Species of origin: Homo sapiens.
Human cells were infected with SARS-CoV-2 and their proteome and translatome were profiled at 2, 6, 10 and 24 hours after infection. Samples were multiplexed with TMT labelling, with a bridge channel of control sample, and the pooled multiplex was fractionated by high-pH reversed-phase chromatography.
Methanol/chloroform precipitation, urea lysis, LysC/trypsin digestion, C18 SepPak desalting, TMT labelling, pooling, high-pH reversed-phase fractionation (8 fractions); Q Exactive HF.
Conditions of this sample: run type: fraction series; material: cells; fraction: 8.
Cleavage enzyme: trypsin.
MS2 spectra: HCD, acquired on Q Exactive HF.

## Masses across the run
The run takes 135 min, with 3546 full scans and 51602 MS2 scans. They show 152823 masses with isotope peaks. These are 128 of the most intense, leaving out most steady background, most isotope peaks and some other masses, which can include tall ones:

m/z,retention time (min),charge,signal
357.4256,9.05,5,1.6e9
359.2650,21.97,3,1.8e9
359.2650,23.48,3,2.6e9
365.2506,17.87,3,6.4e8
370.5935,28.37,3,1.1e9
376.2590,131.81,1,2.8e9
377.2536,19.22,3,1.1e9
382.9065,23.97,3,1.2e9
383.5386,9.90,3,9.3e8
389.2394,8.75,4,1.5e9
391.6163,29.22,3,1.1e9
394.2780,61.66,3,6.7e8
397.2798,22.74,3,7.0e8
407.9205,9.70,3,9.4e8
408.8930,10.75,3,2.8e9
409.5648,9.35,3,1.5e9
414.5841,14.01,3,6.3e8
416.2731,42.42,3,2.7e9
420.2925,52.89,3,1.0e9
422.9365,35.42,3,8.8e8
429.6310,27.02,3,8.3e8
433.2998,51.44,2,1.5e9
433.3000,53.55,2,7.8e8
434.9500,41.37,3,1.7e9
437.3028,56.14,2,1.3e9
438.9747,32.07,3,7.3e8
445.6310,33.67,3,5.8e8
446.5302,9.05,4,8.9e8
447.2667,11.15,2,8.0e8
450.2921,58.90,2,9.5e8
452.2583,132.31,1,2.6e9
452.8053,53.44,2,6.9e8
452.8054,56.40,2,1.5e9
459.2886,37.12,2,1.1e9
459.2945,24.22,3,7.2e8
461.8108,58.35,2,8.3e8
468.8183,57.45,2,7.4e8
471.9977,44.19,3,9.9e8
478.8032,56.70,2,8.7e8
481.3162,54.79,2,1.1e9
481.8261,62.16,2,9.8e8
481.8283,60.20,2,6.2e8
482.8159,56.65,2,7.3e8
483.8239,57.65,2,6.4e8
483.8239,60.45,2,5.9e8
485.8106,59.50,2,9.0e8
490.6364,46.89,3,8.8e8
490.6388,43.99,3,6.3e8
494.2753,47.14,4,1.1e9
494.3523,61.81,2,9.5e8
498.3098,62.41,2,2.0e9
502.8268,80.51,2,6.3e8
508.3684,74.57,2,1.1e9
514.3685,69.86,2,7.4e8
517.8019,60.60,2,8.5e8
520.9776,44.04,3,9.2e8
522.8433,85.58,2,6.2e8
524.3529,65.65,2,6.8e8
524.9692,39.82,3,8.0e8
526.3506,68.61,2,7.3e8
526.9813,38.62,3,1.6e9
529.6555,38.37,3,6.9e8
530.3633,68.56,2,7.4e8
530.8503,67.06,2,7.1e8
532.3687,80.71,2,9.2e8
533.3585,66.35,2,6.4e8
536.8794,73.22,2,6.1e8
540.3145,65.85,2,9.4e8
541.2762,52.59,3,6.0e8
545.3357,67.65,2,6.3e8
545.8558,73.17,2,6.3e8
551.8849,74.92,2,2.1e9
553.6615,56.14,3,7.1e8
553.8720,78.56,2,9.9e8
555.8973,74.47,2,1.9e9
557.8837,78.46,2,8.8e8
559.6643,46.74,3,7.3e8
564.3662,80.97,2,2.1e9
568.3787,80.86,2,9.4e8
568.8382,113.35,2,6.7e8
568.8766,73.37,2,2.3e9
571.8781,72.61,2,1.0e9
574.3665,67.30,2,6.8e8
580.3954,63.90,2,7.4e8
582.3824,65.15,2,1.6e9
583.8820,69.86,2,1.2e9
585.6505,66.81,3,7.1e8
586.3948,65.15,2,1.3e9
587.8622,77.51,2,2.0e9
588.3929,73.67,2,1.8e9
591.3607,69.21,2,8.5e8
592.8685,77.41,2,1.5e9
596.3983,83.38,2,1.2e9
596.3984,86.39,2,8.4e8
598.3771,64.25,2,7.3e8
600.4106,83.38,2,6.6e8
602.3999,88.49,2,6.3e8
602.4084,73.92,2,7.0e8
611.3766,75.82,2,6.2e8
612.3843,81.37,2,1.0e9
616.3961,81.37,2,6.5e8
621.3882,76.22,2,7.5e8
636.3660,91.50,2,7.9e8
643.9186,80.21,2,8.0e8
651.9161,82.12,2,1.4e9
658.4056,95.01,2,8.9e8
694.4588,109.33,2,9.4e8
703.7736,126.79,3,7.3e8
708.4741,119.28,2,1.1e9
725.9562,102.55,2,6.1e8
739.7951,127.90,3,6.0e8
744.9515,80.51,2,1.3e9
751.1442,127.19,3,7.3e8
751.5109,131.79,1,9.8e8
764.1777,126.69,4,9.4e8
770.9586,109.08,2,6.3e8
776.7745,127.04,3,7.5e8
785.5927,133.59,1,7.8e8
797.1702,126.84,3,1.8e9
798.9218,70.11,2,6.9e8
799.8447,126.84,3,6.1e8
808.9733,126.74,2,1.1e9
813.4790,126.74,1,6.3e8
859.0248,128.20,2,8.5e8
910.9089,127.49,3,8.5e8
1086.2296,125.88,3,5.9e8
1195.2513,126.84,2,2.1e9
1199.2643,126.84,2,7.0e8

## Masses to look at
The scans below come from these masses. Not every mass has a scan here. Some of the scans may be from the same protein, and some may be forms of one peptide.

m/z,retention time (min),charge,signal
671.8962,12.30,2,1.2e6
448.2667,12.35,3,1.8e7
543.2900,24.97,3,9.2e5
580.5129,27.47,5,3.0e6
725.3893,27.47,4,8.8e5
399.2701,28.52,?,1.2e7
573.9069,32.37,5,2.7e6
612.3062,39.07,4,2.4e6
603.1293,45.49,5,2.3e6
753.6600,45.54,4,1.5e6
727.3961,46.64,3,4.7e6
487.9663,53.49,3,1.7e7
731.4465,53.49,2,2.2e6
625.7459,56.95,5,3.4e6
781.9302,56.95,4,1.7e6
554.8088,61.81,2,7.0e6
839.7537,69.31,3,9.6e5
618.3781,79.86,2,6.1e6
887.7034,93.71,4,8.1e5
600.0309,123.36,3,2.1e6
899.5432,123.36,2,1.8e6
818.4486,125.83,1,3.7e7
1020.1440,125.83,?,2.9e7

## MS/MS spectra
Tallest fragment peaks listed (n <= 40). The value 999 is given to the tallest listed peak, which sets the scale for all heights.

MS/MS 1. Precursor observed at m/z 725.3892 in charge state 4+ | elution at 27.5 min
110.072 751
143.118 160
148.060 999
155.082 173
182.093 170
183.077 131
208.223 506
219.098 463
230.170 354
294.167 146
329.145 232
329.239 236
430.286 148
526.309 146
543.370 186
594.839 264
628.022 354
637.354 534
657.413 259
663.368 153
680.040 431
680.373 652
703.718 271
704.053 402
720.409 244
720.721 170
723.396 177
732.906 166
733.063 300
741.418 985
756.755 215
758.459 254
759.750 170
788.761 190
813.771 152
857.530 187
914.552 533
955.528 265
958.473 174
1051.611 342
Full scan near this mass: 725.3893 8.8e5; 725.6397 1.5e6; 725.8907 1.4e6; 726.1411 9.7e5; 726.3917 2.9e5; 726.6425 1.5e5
Labelled peaks:
148.060,y1
219.098,y2
329.239,b1
430.286,b2
543.370,b3
657.413,b4
758.459,b5
857.530,b6
914.552,b7
1051.611,b8
526.309,b8²⁺
594.839,b9²⁺
663.368,b10²⁺
741.418,b11²⁺
955.528,b15²⁺
637.354,b15³⁺
680.040,b16³⁺
703.718,b17³⁺
813.771,b21³⁺
329.145,y3-H2O
732.906,b11-NH3²⁺
294.167,HR internal
110.072,imm H
230.170,cleaved tag
680.373,b16³⁺ isotope
704.053,b17³⁺ isotope
Best candidate: [TMT6plex]-VTLNTVGHHHRPPPHQASVSGIQAE - 99%
Protein: Cadherin-1 (CDH1, P12830)

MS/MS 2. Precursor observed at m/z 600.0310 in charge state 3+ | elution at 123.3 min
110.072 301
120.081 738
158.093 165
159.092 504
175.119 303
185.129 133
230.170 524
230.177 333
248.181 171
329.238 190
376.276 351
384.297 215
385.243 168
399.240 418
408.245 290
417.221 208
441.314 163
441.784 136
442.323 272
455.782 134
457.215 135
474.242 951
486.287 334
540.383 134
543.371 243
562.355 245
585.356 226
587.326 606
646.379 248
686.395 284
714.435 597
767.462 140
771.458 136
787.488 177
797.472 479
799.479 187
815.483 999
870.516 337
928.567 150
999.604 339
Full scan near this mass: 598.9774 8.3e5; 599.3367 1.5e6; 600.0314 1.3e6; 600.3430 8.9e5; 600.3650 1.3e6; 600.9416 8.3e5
Labelled peaks:
175.119,y1
417.221,y5
474.242,y6
587.326,y7
686.395,y8
799.479,y9
870.516,y10
329.238,b1
442.323,b2
543.371,b3
714.435,b5
815.483,b6
928.567,b7
999.604,b8
158.093,y1-NH3
457.215,y6-NH3
797.472,b6-H2O
787.488,a6
185.129,IA internal
230.170,cleaved tag
Best candidate: [TMT6plex]-VLTGNTIALVLGGGGAR - 99%
Protein: Patatin-like phospholipase domain-containing protein 6 (PNPLA6, Q8IY17)

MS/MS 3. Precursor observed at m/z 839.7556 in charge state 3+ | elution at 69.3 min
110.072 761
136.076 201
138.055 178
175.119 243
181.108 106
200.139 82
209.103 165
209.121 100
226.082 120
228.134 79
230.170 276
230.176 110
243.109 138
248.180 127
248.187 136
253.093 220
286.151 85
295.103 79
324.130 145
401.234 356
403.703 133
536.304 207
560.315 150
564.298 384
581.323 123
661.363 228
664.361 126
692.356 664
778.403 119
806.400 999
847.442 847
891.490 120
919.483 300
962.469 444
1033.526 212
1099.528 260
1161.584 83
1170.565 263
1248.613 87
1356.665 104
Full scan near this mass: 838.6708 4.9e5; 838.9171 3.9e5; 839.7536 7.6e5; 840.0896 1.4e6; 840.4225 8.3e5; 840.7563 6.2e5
Labelled peaks:
175.119,y1
560.315,y5
661.363,y6
847.442,y7
962.469,y8
1099.528,y9
1170.565,y10
1356.665,y12
401.234,b2
564.298,b3
692.356,b4
806.400,b5
919.483,b6
1033.526,b7
1161.584,b8
1248.613,b9
286.151,y2-NH3
536.304,a3
664.361,a4
778.403,a5
891.490,a6
181.108,AH-CO internal
200.139,NL-CO internal
209.103,AH internal
228.134,NL internal
243.109,QN internal
253.093,HD internal
324.130,AHD internal
110.072,imm H
136.076,imm Y
230.170,cleaved tag
Best candidate: [TMT6plex]-GNYQNLNQSVAHDWTSGLQR - 99%
Protein: Rho guanine nucleotide exchange factor 10 (ARHGEF10, O15013)

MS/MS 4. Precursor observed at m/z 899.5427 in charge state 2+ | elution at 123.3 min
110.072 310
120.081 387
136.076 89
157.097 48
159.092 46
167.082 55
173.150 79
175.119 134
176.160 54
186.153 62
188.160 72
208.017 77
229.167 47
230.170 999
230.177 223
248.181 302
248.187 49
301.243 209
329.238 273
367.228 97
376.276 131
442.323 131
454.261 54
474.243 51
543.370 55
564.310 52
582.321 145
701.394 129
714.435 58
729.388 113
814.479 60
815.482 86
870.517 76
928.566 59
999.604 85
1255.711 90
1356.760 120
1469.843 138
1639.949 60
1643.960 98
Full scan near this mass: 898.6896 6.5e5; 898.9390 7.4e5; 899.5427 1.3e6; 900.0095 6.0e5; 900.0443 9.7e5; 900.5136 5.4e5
The same neutral mass as scan 2, at another charge and at about the same time. Shared peaks include scan 2's b3, b5, b6, b7, b8, y1, y6 and y10.
Labelled peaks:
175.119,y1
474.243,y6
870.517,y10
1255.711,y14
1356.760,y15
1469.843,y16
329.238,b1
442.323,b2
543.370,b3
714.435,b5
815.482,b6
928.566,b7
999.604,b8
301.243,a1
230.170,cleaved tag
Best candidate: [TMT6plex]-VLTGNTIALVLGGGGAR - 99%
Protein: Patatin-like phospholipase domain-containing protein 6 (PNPLA6, Q8IY17)

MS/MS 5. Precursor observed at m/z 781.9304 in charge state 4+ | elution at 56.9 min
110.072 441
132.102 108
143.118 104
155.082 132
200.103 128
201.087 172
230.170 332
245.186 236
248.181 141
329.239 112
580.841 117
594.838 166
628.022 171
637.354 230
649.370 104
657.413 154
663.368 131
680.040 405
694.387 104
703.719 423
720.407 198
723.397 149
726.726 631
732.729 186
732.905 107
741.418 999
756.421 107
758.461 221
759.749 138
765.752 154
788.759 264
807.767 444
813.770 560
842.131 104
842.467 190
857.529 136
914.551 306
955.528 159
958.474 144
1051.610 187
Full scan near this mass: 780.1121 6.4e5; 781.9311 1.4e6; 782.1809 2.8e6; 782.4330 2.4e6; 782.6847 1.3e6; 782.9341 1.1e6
Compared with scan 1, the neutral mass is about 226.16 Da heavier. Shared peaks include scan 1's b9²⁺, b10²⁺, b11²⁺, b15²⁺, b15³⁺, b16³⁺, b17³⁺ and b21³⁺.
Labelled peaks:
132.102,y1
245.186,y2
329.239,b1
657.413,b4
758.461,b5
857.529,b6
914.551,b7
1051.610,b8
594.838,b9²⁺
663.368,b10²⁺
741.418,b11²⁺
955.528,b15²⁺
637.354,b15³⁺
680.040,b16³⁺
703.719,b17³⁺
732.729,b18³⁺
765.752,b19³⁺
813.770,b21³⁺
732.905,b11-NH3²⁺
200.103,QA internal
201.087,AE internal
110.072,imm H
230.170,cleaved tag
Best candidate: [TMT6plex]-VTLNTVGHHHRPPPHQASVSGIQAELL - 99%
Protein: Cadherin-1 (CDH1, P12830)

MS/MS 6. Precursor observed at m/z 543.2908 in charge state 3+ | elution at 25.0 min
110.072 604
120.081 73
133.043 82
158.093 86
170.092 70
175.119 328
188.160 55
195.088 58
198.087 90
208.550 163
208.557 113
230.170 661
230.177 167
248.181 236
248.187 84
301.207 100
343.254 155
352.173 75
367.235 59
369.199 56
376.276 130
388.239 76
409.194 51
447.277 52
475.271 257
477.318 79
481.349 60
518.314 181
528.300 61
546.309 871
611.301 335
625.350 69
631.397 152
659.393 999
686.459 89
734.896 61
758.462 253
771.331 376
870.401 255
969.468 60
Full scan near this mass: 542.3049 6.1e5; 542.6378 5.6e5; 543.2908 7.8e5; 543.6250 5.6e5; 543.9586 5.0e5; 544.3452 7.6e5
Labelled peaks:
175.119,y1
369.199,y3
611.301,y6
771.331,y7
870.401,y8
969.468,y9
301.207,b1
388.239,b2
475.271,b3
546.309,b4
659.393,b5
758.462,b6
158.093,y1-NH3
352.173,y3-NH3
528.300,b4-H2O
447.277,a3
518.314,a4
631.397,a5
195.088,GH internal
110.072,imm H
133.043,imm C(cam)
230.170,cleaved tag
Best candidate: [TMT6plex]-ASSALVVC[Carbamidomethyl]GGQGHR - 99%
Protein: Rho guanine nucleotide exchange factor 10 (ARHGEF10, O15013)

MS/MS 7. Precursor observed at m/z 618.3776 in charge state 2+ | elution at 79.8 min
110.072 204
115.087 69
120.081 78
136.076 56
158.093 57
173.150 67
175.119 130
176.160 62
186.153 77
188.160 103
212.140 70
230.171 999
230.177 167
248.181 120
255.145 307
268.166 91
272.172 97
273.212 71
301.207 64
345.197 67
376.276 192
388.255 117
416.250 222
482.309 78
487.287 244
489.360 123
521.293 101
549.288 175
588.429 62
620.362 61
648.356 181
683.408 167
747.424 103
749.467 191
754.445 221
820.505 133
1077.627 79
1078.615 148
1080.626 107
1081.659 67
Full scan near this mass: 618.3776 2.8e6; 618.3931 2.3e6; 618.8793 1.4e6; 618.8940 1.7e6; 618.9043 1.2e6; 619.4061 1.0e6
Labelled peaks:
175.119,y1
272.172,y2
482.309,y4
749.467,y7
820.505,y8
416.250,b1
487.287,b2
683.408,b4
754.445,b5
158.093,y1-NH3
255.145,y2-NH3
388.255,a1
268.166,APV internal
230.171,cleaved tag
Best candidate: [TMT6plex]-WAPVAPLPR - 99%
Protein: Kelch repeat and BTB domain-containing protein 11 (KBTBD11, O94819)

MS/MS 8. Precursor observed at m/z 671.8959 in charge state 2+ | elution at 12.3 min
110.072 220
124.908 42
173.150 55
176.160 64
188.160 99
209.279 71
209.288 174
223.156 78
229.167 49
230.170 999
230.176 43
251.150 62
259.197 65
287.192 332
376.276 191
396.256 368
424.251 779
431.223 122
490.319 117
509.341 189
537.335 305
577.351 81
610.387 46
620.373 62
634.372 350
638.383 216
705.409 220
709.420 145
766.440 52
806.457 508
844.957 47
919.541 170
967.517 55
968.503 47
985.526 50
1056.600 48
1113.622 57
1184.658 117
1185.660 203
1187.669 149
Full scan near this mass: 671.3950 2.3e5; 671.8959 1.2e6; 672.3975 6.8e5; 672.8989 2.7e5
Labelled peaks:
376.276,y1
490.319,y2
577.351,y3
634.372,y4
705.409,y5
806.457,y6
919.541,y7
1056.600,y8
287.192,b1
424.251,b2
537.335,b3
638.383,b4
709.420,b5
766.440,b6
967.517,b8
620.373,b4-H2O
259.197,a1
396.256,a2
509.341,a3
610.387,a4
223.156,HI-CO internal
251.150,HI internal
110.072,imm H
230.170,cleaved tag
Best candidate: [TMT6plex]-GHITAGSNK[TMT6plex] - 99%
Protein: Prostaglandin reductase 2 (PTGR2, Q8N8N7)

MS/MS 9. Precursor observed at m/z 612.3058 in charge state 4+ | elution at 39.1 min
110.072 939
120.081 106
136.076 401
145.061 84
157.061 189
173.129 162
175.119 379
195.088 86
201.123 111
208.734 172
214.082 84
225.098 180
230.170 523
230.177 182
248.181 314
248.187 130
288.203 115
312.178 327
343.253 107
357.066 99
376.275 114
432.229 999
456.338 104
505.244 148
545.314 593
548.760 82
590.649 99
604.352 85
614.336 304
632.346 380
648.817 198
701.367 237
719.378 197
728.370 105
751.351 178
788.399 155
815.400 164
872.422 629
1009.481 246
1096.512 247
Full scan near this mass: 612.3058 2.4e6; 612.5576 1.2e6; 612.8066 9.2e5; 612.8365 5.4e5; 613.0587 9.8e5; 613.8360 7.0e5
Labelled peaks:
175.119,y1
312.178,y2
728.370,y6
815.400,y7
872.422,y8
1009.481,y9
505.244,y9²⁺
1096.512,y10
548.760,y10²⁺
648.817,y12²⁺
432.229,b2
545.314,b3
632.346,b4
719.378,b5
614.336,b4-H2O
701.367,b5-H2O
788.399,b6-H2O
604.352,a4
145.061,SG internal
173.129,LS-CO internal
195.088,HG internal
201.123,LS internal
225.098,SH internal
110.072,imm H
230.170,cleaved tag
Best candidate: [TMT6plex]-SDLSSSSGSLSLSHGSSSLEHR - 99%
Protein: Rho guanine nucleotide exchange factor 10 (ARHGEF10, O15013)

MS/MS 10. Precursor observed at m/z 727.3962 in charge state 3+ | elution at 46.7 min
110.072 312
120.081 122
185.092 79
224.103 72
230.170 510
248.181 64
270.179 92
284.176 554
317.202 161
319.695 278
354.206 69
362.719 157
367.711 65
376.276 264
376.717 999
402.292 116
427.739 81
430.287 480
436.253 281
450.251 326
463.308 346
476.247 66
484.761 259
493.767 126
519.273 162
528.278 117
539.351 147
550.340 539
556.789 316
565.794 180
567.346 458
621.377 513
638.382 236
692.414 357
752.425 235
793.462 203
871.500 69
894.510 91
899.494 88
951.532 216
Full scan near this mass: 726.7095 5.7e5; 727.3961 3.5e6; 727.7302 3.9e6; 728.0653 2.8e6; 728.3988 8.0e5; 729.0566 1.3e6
Labelled peaks:
376.276,y1
463.308,y2
550.340,y3
621.377,y4
692.414,y5
793.462,y6
894.510,y7
951.532,y8
317.202,b1
430.287,b2
567.346,b3
284.176,b3²⁺
638.382,b4
319.695,b4²⁺
752.425,b5
376.717,b5²⁺
899.494,b6
450.251,b6²⁺
493.767,b7²⁺
565.794,b9²⁺
367.711,b5-H2O²⁺
484.761,b7-H2O²⁺
528.278,b8-H2O²⁺
556.789,b9-H2O²⁺
402.292,a2
539.351,a3
871.500,a6
110.072,imm H
120.081,imm F
230.170,cleaved tag
Best candidate: [TMT6plex]-SIHANFSSGVGTTAASSK[TMT6plex] - 99%
Protein: Ankyrin repeat and KH domain-containing protein 1 (ANKHD1, Q8IWZ3)

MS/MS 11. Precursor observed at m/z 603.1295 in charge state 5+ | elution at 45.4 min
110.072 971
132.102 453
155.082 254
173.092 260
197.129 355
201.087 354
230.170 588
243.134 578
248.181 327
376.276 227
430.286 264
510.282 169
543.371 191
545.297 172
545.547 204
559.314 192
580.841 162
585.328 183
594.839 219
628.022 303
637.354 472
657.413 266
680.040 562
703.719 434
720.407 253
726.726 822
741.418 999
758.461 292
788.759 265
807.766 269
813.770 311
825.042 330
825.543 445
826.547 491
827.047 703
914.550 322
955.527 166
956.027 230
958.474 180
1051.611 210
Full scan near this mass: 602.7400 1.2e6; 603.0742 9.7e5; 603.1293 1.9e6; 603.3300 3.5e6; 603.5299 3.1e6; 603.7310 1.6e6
Compared with scan 5, this peptide measures about 113.08 Da lighter. Recurring here: that scan's b9²⁺, b11²⁺, b15²⁺, b15³⁺, b16³⁺, b17³⁺, b21³⁺ and y1.
Labelled peaks:
132.102,y1
430.286,b2
543.371,b3
657.413,b4
758.461,b5
914.550,b7
1051.611,b8
594.839,b9²⁺
741.418,b11²⁺
559.314,b13³⁺
955.527,b15²⁺
637.354,b15³⁺
680.040,b16³⁺
703.719,b17³⁺
813.770,b21³⁺
243.134,y2-H2O
173.092,AE-CO internal
201.087,AE internal
110.072,imm H
230.170,cleaved tag
956.027,b15²⁺ isotope
Best candidate: [TMT6plex]-VTLNTVGHHHRPPPHQASVSGIQAEL - 99%
Protein: Cadherin-1 (CDH1, P12830)

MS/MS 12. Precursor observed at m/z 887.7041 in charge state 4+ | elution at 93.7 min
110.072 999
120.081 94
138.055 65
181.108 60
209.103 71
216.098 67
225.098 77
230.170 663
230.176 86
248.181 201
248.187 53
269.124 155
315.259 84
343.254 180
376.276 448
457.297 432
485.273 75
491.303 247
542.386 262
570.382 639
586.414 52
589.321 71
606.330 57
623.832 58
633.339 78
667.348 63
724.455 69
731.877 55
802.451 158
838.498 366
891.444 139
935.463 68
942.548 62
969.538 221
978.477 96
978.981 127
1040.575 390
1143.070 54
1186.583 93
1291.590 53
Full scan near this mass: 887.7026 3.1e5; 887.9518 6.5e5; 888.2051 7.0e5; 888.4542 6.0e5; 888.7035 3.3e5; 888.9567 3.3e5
Labelled peaks:
376.276,y1
491.303,y2
606.330,y3
802.451,y5
891.444,y13²⁺
978.477,y15²⁺
343.254,b1
457.297,b2
570.382,b3
724.455,b5
838.498,b6
969.538,b7
1040.575,b8
589.321,b9²⁺
623.832,b10-H2O²⁺
667.348,b11-H2O²⁺
315.259,a1
542.386,a3
181.108,AH-CO internal
209.103,AH internal
216.098,SQ internal
225.098,HS internal
269.124,PGN internal
110.072,imm H
120.081,imm F
230.170,cleaved tag
978.981,y15²⁺ isotope
Best candidate: [TMT6plex]-INIPGNMAHSSQLSSPGFC[Carbamidomethyl]NTFRPVDDK[TMT6plex] - 99%
Protein: PHD and RING finger domain-containing protein 1 (PHRF1, Q9P1Y6)

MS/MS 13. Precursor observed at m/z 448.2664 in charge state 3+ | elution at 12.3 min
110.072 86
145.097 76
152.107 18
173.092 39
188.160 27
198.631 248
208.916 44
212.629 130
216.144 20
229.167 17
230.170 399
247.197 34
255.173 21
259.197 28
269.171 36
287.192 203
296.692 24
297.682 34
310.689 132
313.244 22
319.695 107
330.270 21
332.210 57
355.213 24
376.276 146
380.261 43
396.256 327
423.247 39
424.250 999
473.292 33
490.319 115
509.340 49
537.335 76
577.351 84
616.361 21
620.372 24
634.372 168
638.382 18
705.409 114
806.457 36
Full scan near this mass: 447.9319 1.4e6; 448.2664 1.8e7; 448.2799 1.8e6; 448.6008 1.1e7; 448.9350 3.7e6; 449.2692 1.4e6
The same neutral mass as scan 8, at another charge and at about the same time. Shared peaks include scan 8's b3, b4, y1, y2, y3, y4, y5 and y6.
Labelled peaks:
376.276,y1
490.319,y2
577.351,y3
634.372,y4
705.409,y5
806.457,y6
287.192,b1
424.250,b2
212.629,b2²⁺
537.335,b3
269.171,b3²⁺
638.382,b4
319.695,b4²⁺
355.213,b5²⁺
473.292,y2-NH3
616.361,y4-H2O
620.372,b4-H2O
310.689,b4-H2O²⁺
259.197,a1
396.256,a2
509.340,a3
145.097,TA-CO internal
173.092,TA internal
110.072,imm H
230.170,cleaved tag
Best candidate: [TMT6plex]-GHITAGSNK[TMT6plex] - 99%
Protein: Prostaglandin reductase 2 (PTGR2, Q8N8N7)

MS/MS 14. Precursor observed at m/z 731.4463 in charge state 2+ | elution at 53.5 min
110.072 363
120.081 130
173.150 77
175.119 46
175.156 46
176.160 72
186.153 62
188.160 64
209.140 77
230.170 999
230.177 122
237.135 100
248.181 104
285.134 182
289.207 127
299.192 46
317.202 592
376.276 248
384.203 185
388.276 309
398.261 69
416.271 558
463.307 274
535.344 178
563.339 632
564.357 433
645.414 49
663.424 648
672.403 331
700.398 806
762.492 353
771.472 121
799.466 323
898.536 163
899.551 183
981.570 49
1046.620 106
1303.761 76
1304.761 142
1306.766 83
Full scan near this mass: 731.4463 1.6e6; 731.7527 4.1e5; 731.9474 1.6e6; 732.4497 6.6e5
Labelled peaks:
376.276,y1
463.307,y2
564.357,y3
663.424,y4
762.492,y5
899.551,y6
1046.620,y7
317.202,b1
416.271,b2
563.339,b3
700.398,b4
799.466,b5
898.536,b6
645.414,y4-H2O
398.261,b2-H2O
981.570,b7-H2O
289.207,a1
388.276,a2
535.344,a3
672.403,a4
771.472,a5
209.140,HV-CO internal
237.135,HV internal
285.134,FH internal
384.203,VFH internal
110.072,imm H
120.081,imm F
230.170,cleaved tag
Best candidate: [TMT6plex]-SVFHVVTSK[TMT6plex] - 99%
Protein: Uveal autoantigen with coiled-coil domains and ankyrin repeats (UACA, Q9BZF9)

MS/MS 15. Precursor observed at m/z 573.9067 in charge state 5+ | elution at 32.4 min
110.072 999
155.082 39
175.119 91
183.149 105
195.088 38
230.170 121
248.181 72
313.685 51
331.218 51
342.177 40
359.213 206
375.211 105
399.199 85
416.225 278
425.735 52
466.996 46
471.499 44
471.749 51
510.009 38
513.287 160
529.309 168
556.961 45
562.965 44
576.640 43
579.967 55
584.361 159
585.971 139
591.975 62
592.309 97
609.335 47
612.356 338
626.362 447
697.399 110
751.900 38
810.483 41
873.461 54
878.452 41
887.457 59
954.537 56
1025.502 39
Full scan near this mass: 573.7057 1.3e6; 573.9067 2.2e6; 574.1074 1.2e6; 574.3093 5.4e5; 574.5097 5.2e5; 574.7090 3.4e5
Labelled peaks:
175.119,y1
416.225,y4
529.309,y5
626.362,y6
313.685,y6²⁺
697.399,y7
810.483,y8
954.537,y10
359.213,b1
513.287,b3
612.356,b4
375.211,b5²⁺
425.735,b6²⁺
751.900,b13²⁺
562.965,b15³⁺
887.457,b16²⁺
591.975,b16³⁺
342.177,y3-NH3
399.199,y4-NH3
609.335,y6-NH3
878.452,b16-H2O²⁺
331.218,a1
584.361,a4
155.082,PG internal
195.088,HG internal
110.072,imm H
230.170,cleaved tag
592.309,b16³⁺ isotope
Best candidate: [TMT6plex]-EPGVHTGSSRPPAPSSHGSLAPLGPSR picked at isotope +1 - 99%
Protein: PHD and RING finger domain-containing protein 1 (PHRF1, Q9P1Y6)

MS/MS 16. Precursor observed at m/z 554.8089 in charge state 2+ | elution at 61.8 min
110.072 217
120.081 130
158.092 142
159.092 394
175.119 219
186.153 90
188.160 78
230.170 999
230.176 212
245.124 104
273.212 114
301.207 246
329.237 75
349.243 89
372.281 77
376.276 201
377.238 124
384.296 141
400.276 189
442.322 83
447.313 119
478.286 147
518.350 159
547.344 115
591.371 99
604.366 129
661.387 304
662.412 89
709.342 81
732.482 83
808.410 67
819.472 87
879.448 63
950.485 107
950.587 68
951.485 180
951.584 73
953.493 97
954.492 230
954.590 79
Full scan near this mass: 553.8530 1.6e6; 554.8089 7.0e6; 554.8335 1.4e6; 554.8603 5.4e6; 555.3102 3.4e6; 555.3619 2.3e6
Labelled peaks:
175.119,y1
709.342,y6
808.410,y7
301.207,b1
400.276,b2
547.344,b3
604.366,b4
661.387,b5
158.092,y1-NH3
245.124,y2-NH3
273.212,a1
372.281,a2
120.081,imm F
159.092,imm W
230.170,cleaved tag
Best candidate: [TMT6plex]-AVFGGWSR - 99%
Protein: Patatin-like phospholipase domain-containing protein 6 (PNPLA6, Q8IY17)

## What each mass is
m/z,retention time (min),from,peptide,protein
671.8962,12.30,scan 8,[TMT6plex]-GHITAGSNK[TMT6plex],PTGR2
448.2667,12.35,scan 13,[TMT6plex]-GHITAGSNK[TMT6plex],PTGR2
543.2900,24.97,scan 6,[TMT6plex]-ASSALVVC[Carbamidomethyl]GGQGHR,ARHGEF10
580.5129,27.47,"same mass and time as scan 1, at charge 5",[TMT6plex]-VTLNTVGHHHRPPPHQASVSGIQAE,CDH1
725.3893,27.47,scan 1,[TMT6plex]-VTLNTVGHHHRPPPHQASVSGIQAE,CDH1
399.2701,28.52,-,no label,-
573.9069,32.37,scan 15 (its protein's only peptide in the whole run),[TMT6plex]-EPGVHTGSSRPPAPSSHGSLAPLGPSR picked at isotope +1,PHRF1 (rests on one peptide)
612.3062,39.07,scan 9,[TMT6plex]-SDLSSSSGSLSLSHGSSSLEHR,ARHGEF10
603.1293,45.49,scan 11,[TMT6plex]-VTLNTVGHHHRPPPHQASVSGIQAEL,CDH1
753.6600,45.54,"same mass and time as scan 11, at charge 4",[TMT6plex]-VTLNTVGHHHRPPPHQASVSGIQAEL,CDH1
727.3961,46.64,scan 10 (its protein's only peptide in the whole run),[TMT6plex]-SIHANFSSGVGTTAASSK[TMT6plex],ANKHD1 (rests on one peptide)
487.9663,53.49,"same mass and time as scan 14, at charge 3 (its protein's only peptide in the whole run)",[TMT6plex]-SVFHVVTSK[TMT6plex],UACA (rests on one peptide)
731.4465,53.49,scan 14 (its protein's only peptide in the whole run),[TMT6plex]-SVFHVVTSK[TMT6plex],UACA (rests on one peptide)
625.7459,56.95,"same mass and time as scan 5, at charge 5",[TMT6plex]-VTLNTVGHHHRPPPHQASVSGIQAELL,CDH1
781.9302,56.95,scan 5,[TMT6plex]-VTLNTVGHHHRPPPHQASVSGIQAELL,CDH1
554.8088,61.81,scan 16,[TMT6plex]-AVFGGWSR,PNPLA6
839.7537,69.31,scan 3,[TMT6plex]-GNYQNLNQSVAHDWTSGLQR,ARHGEF10
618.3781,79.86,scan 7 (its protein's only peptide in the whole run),[TMT6plex]-WAPVAPLPR,KBTBD11 (rests on one peptide)
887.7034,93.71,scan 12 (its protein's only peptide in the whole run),[TMT6plex]-INIPGNMAHSSQLSSPGFC[Carbamidomethyl]NTFRPVDDK[TMT6plex],PHRF1 (rests on one peptide)
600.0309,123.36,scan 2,[TMT6plex]-VLTGNTIALVLGGGGAR,PNPLA6
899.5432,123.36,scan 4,[TMT6plex]-VLTGNTIALVLGGGGAR,PNPLA6
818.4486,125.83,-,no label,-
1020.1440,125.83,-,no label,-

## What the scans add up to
- Scans 1, 5 and 11: 3 peptides of Cadherin-1 (CDH1, P12830). These scans cover residues 114-140 of its 882 residues.
- Scans 2, 4 and 16: 2 peptides of Patatin-like phospholipase domain-containing protein 6 (PNPLA6, Q8IY17). These scans cover residues 973-989 and 1252-1259 of its 1375 residues.
- Scans 3, 6 and 9: 3 peptides of Rho guanine nucleotide exchange factor 10 (ARHGEF10, O15013). These scans cover residues 775-794, 1279-1300 and 1328-1341 of its 1369 residues.
- Scans 12 and 15: 2 peptides of PHD and RING finger domain-containing protein 1 (PHRF1, Q9P1Y6). These scans cover residues 740-766 and 779-806 of its 1649 residues.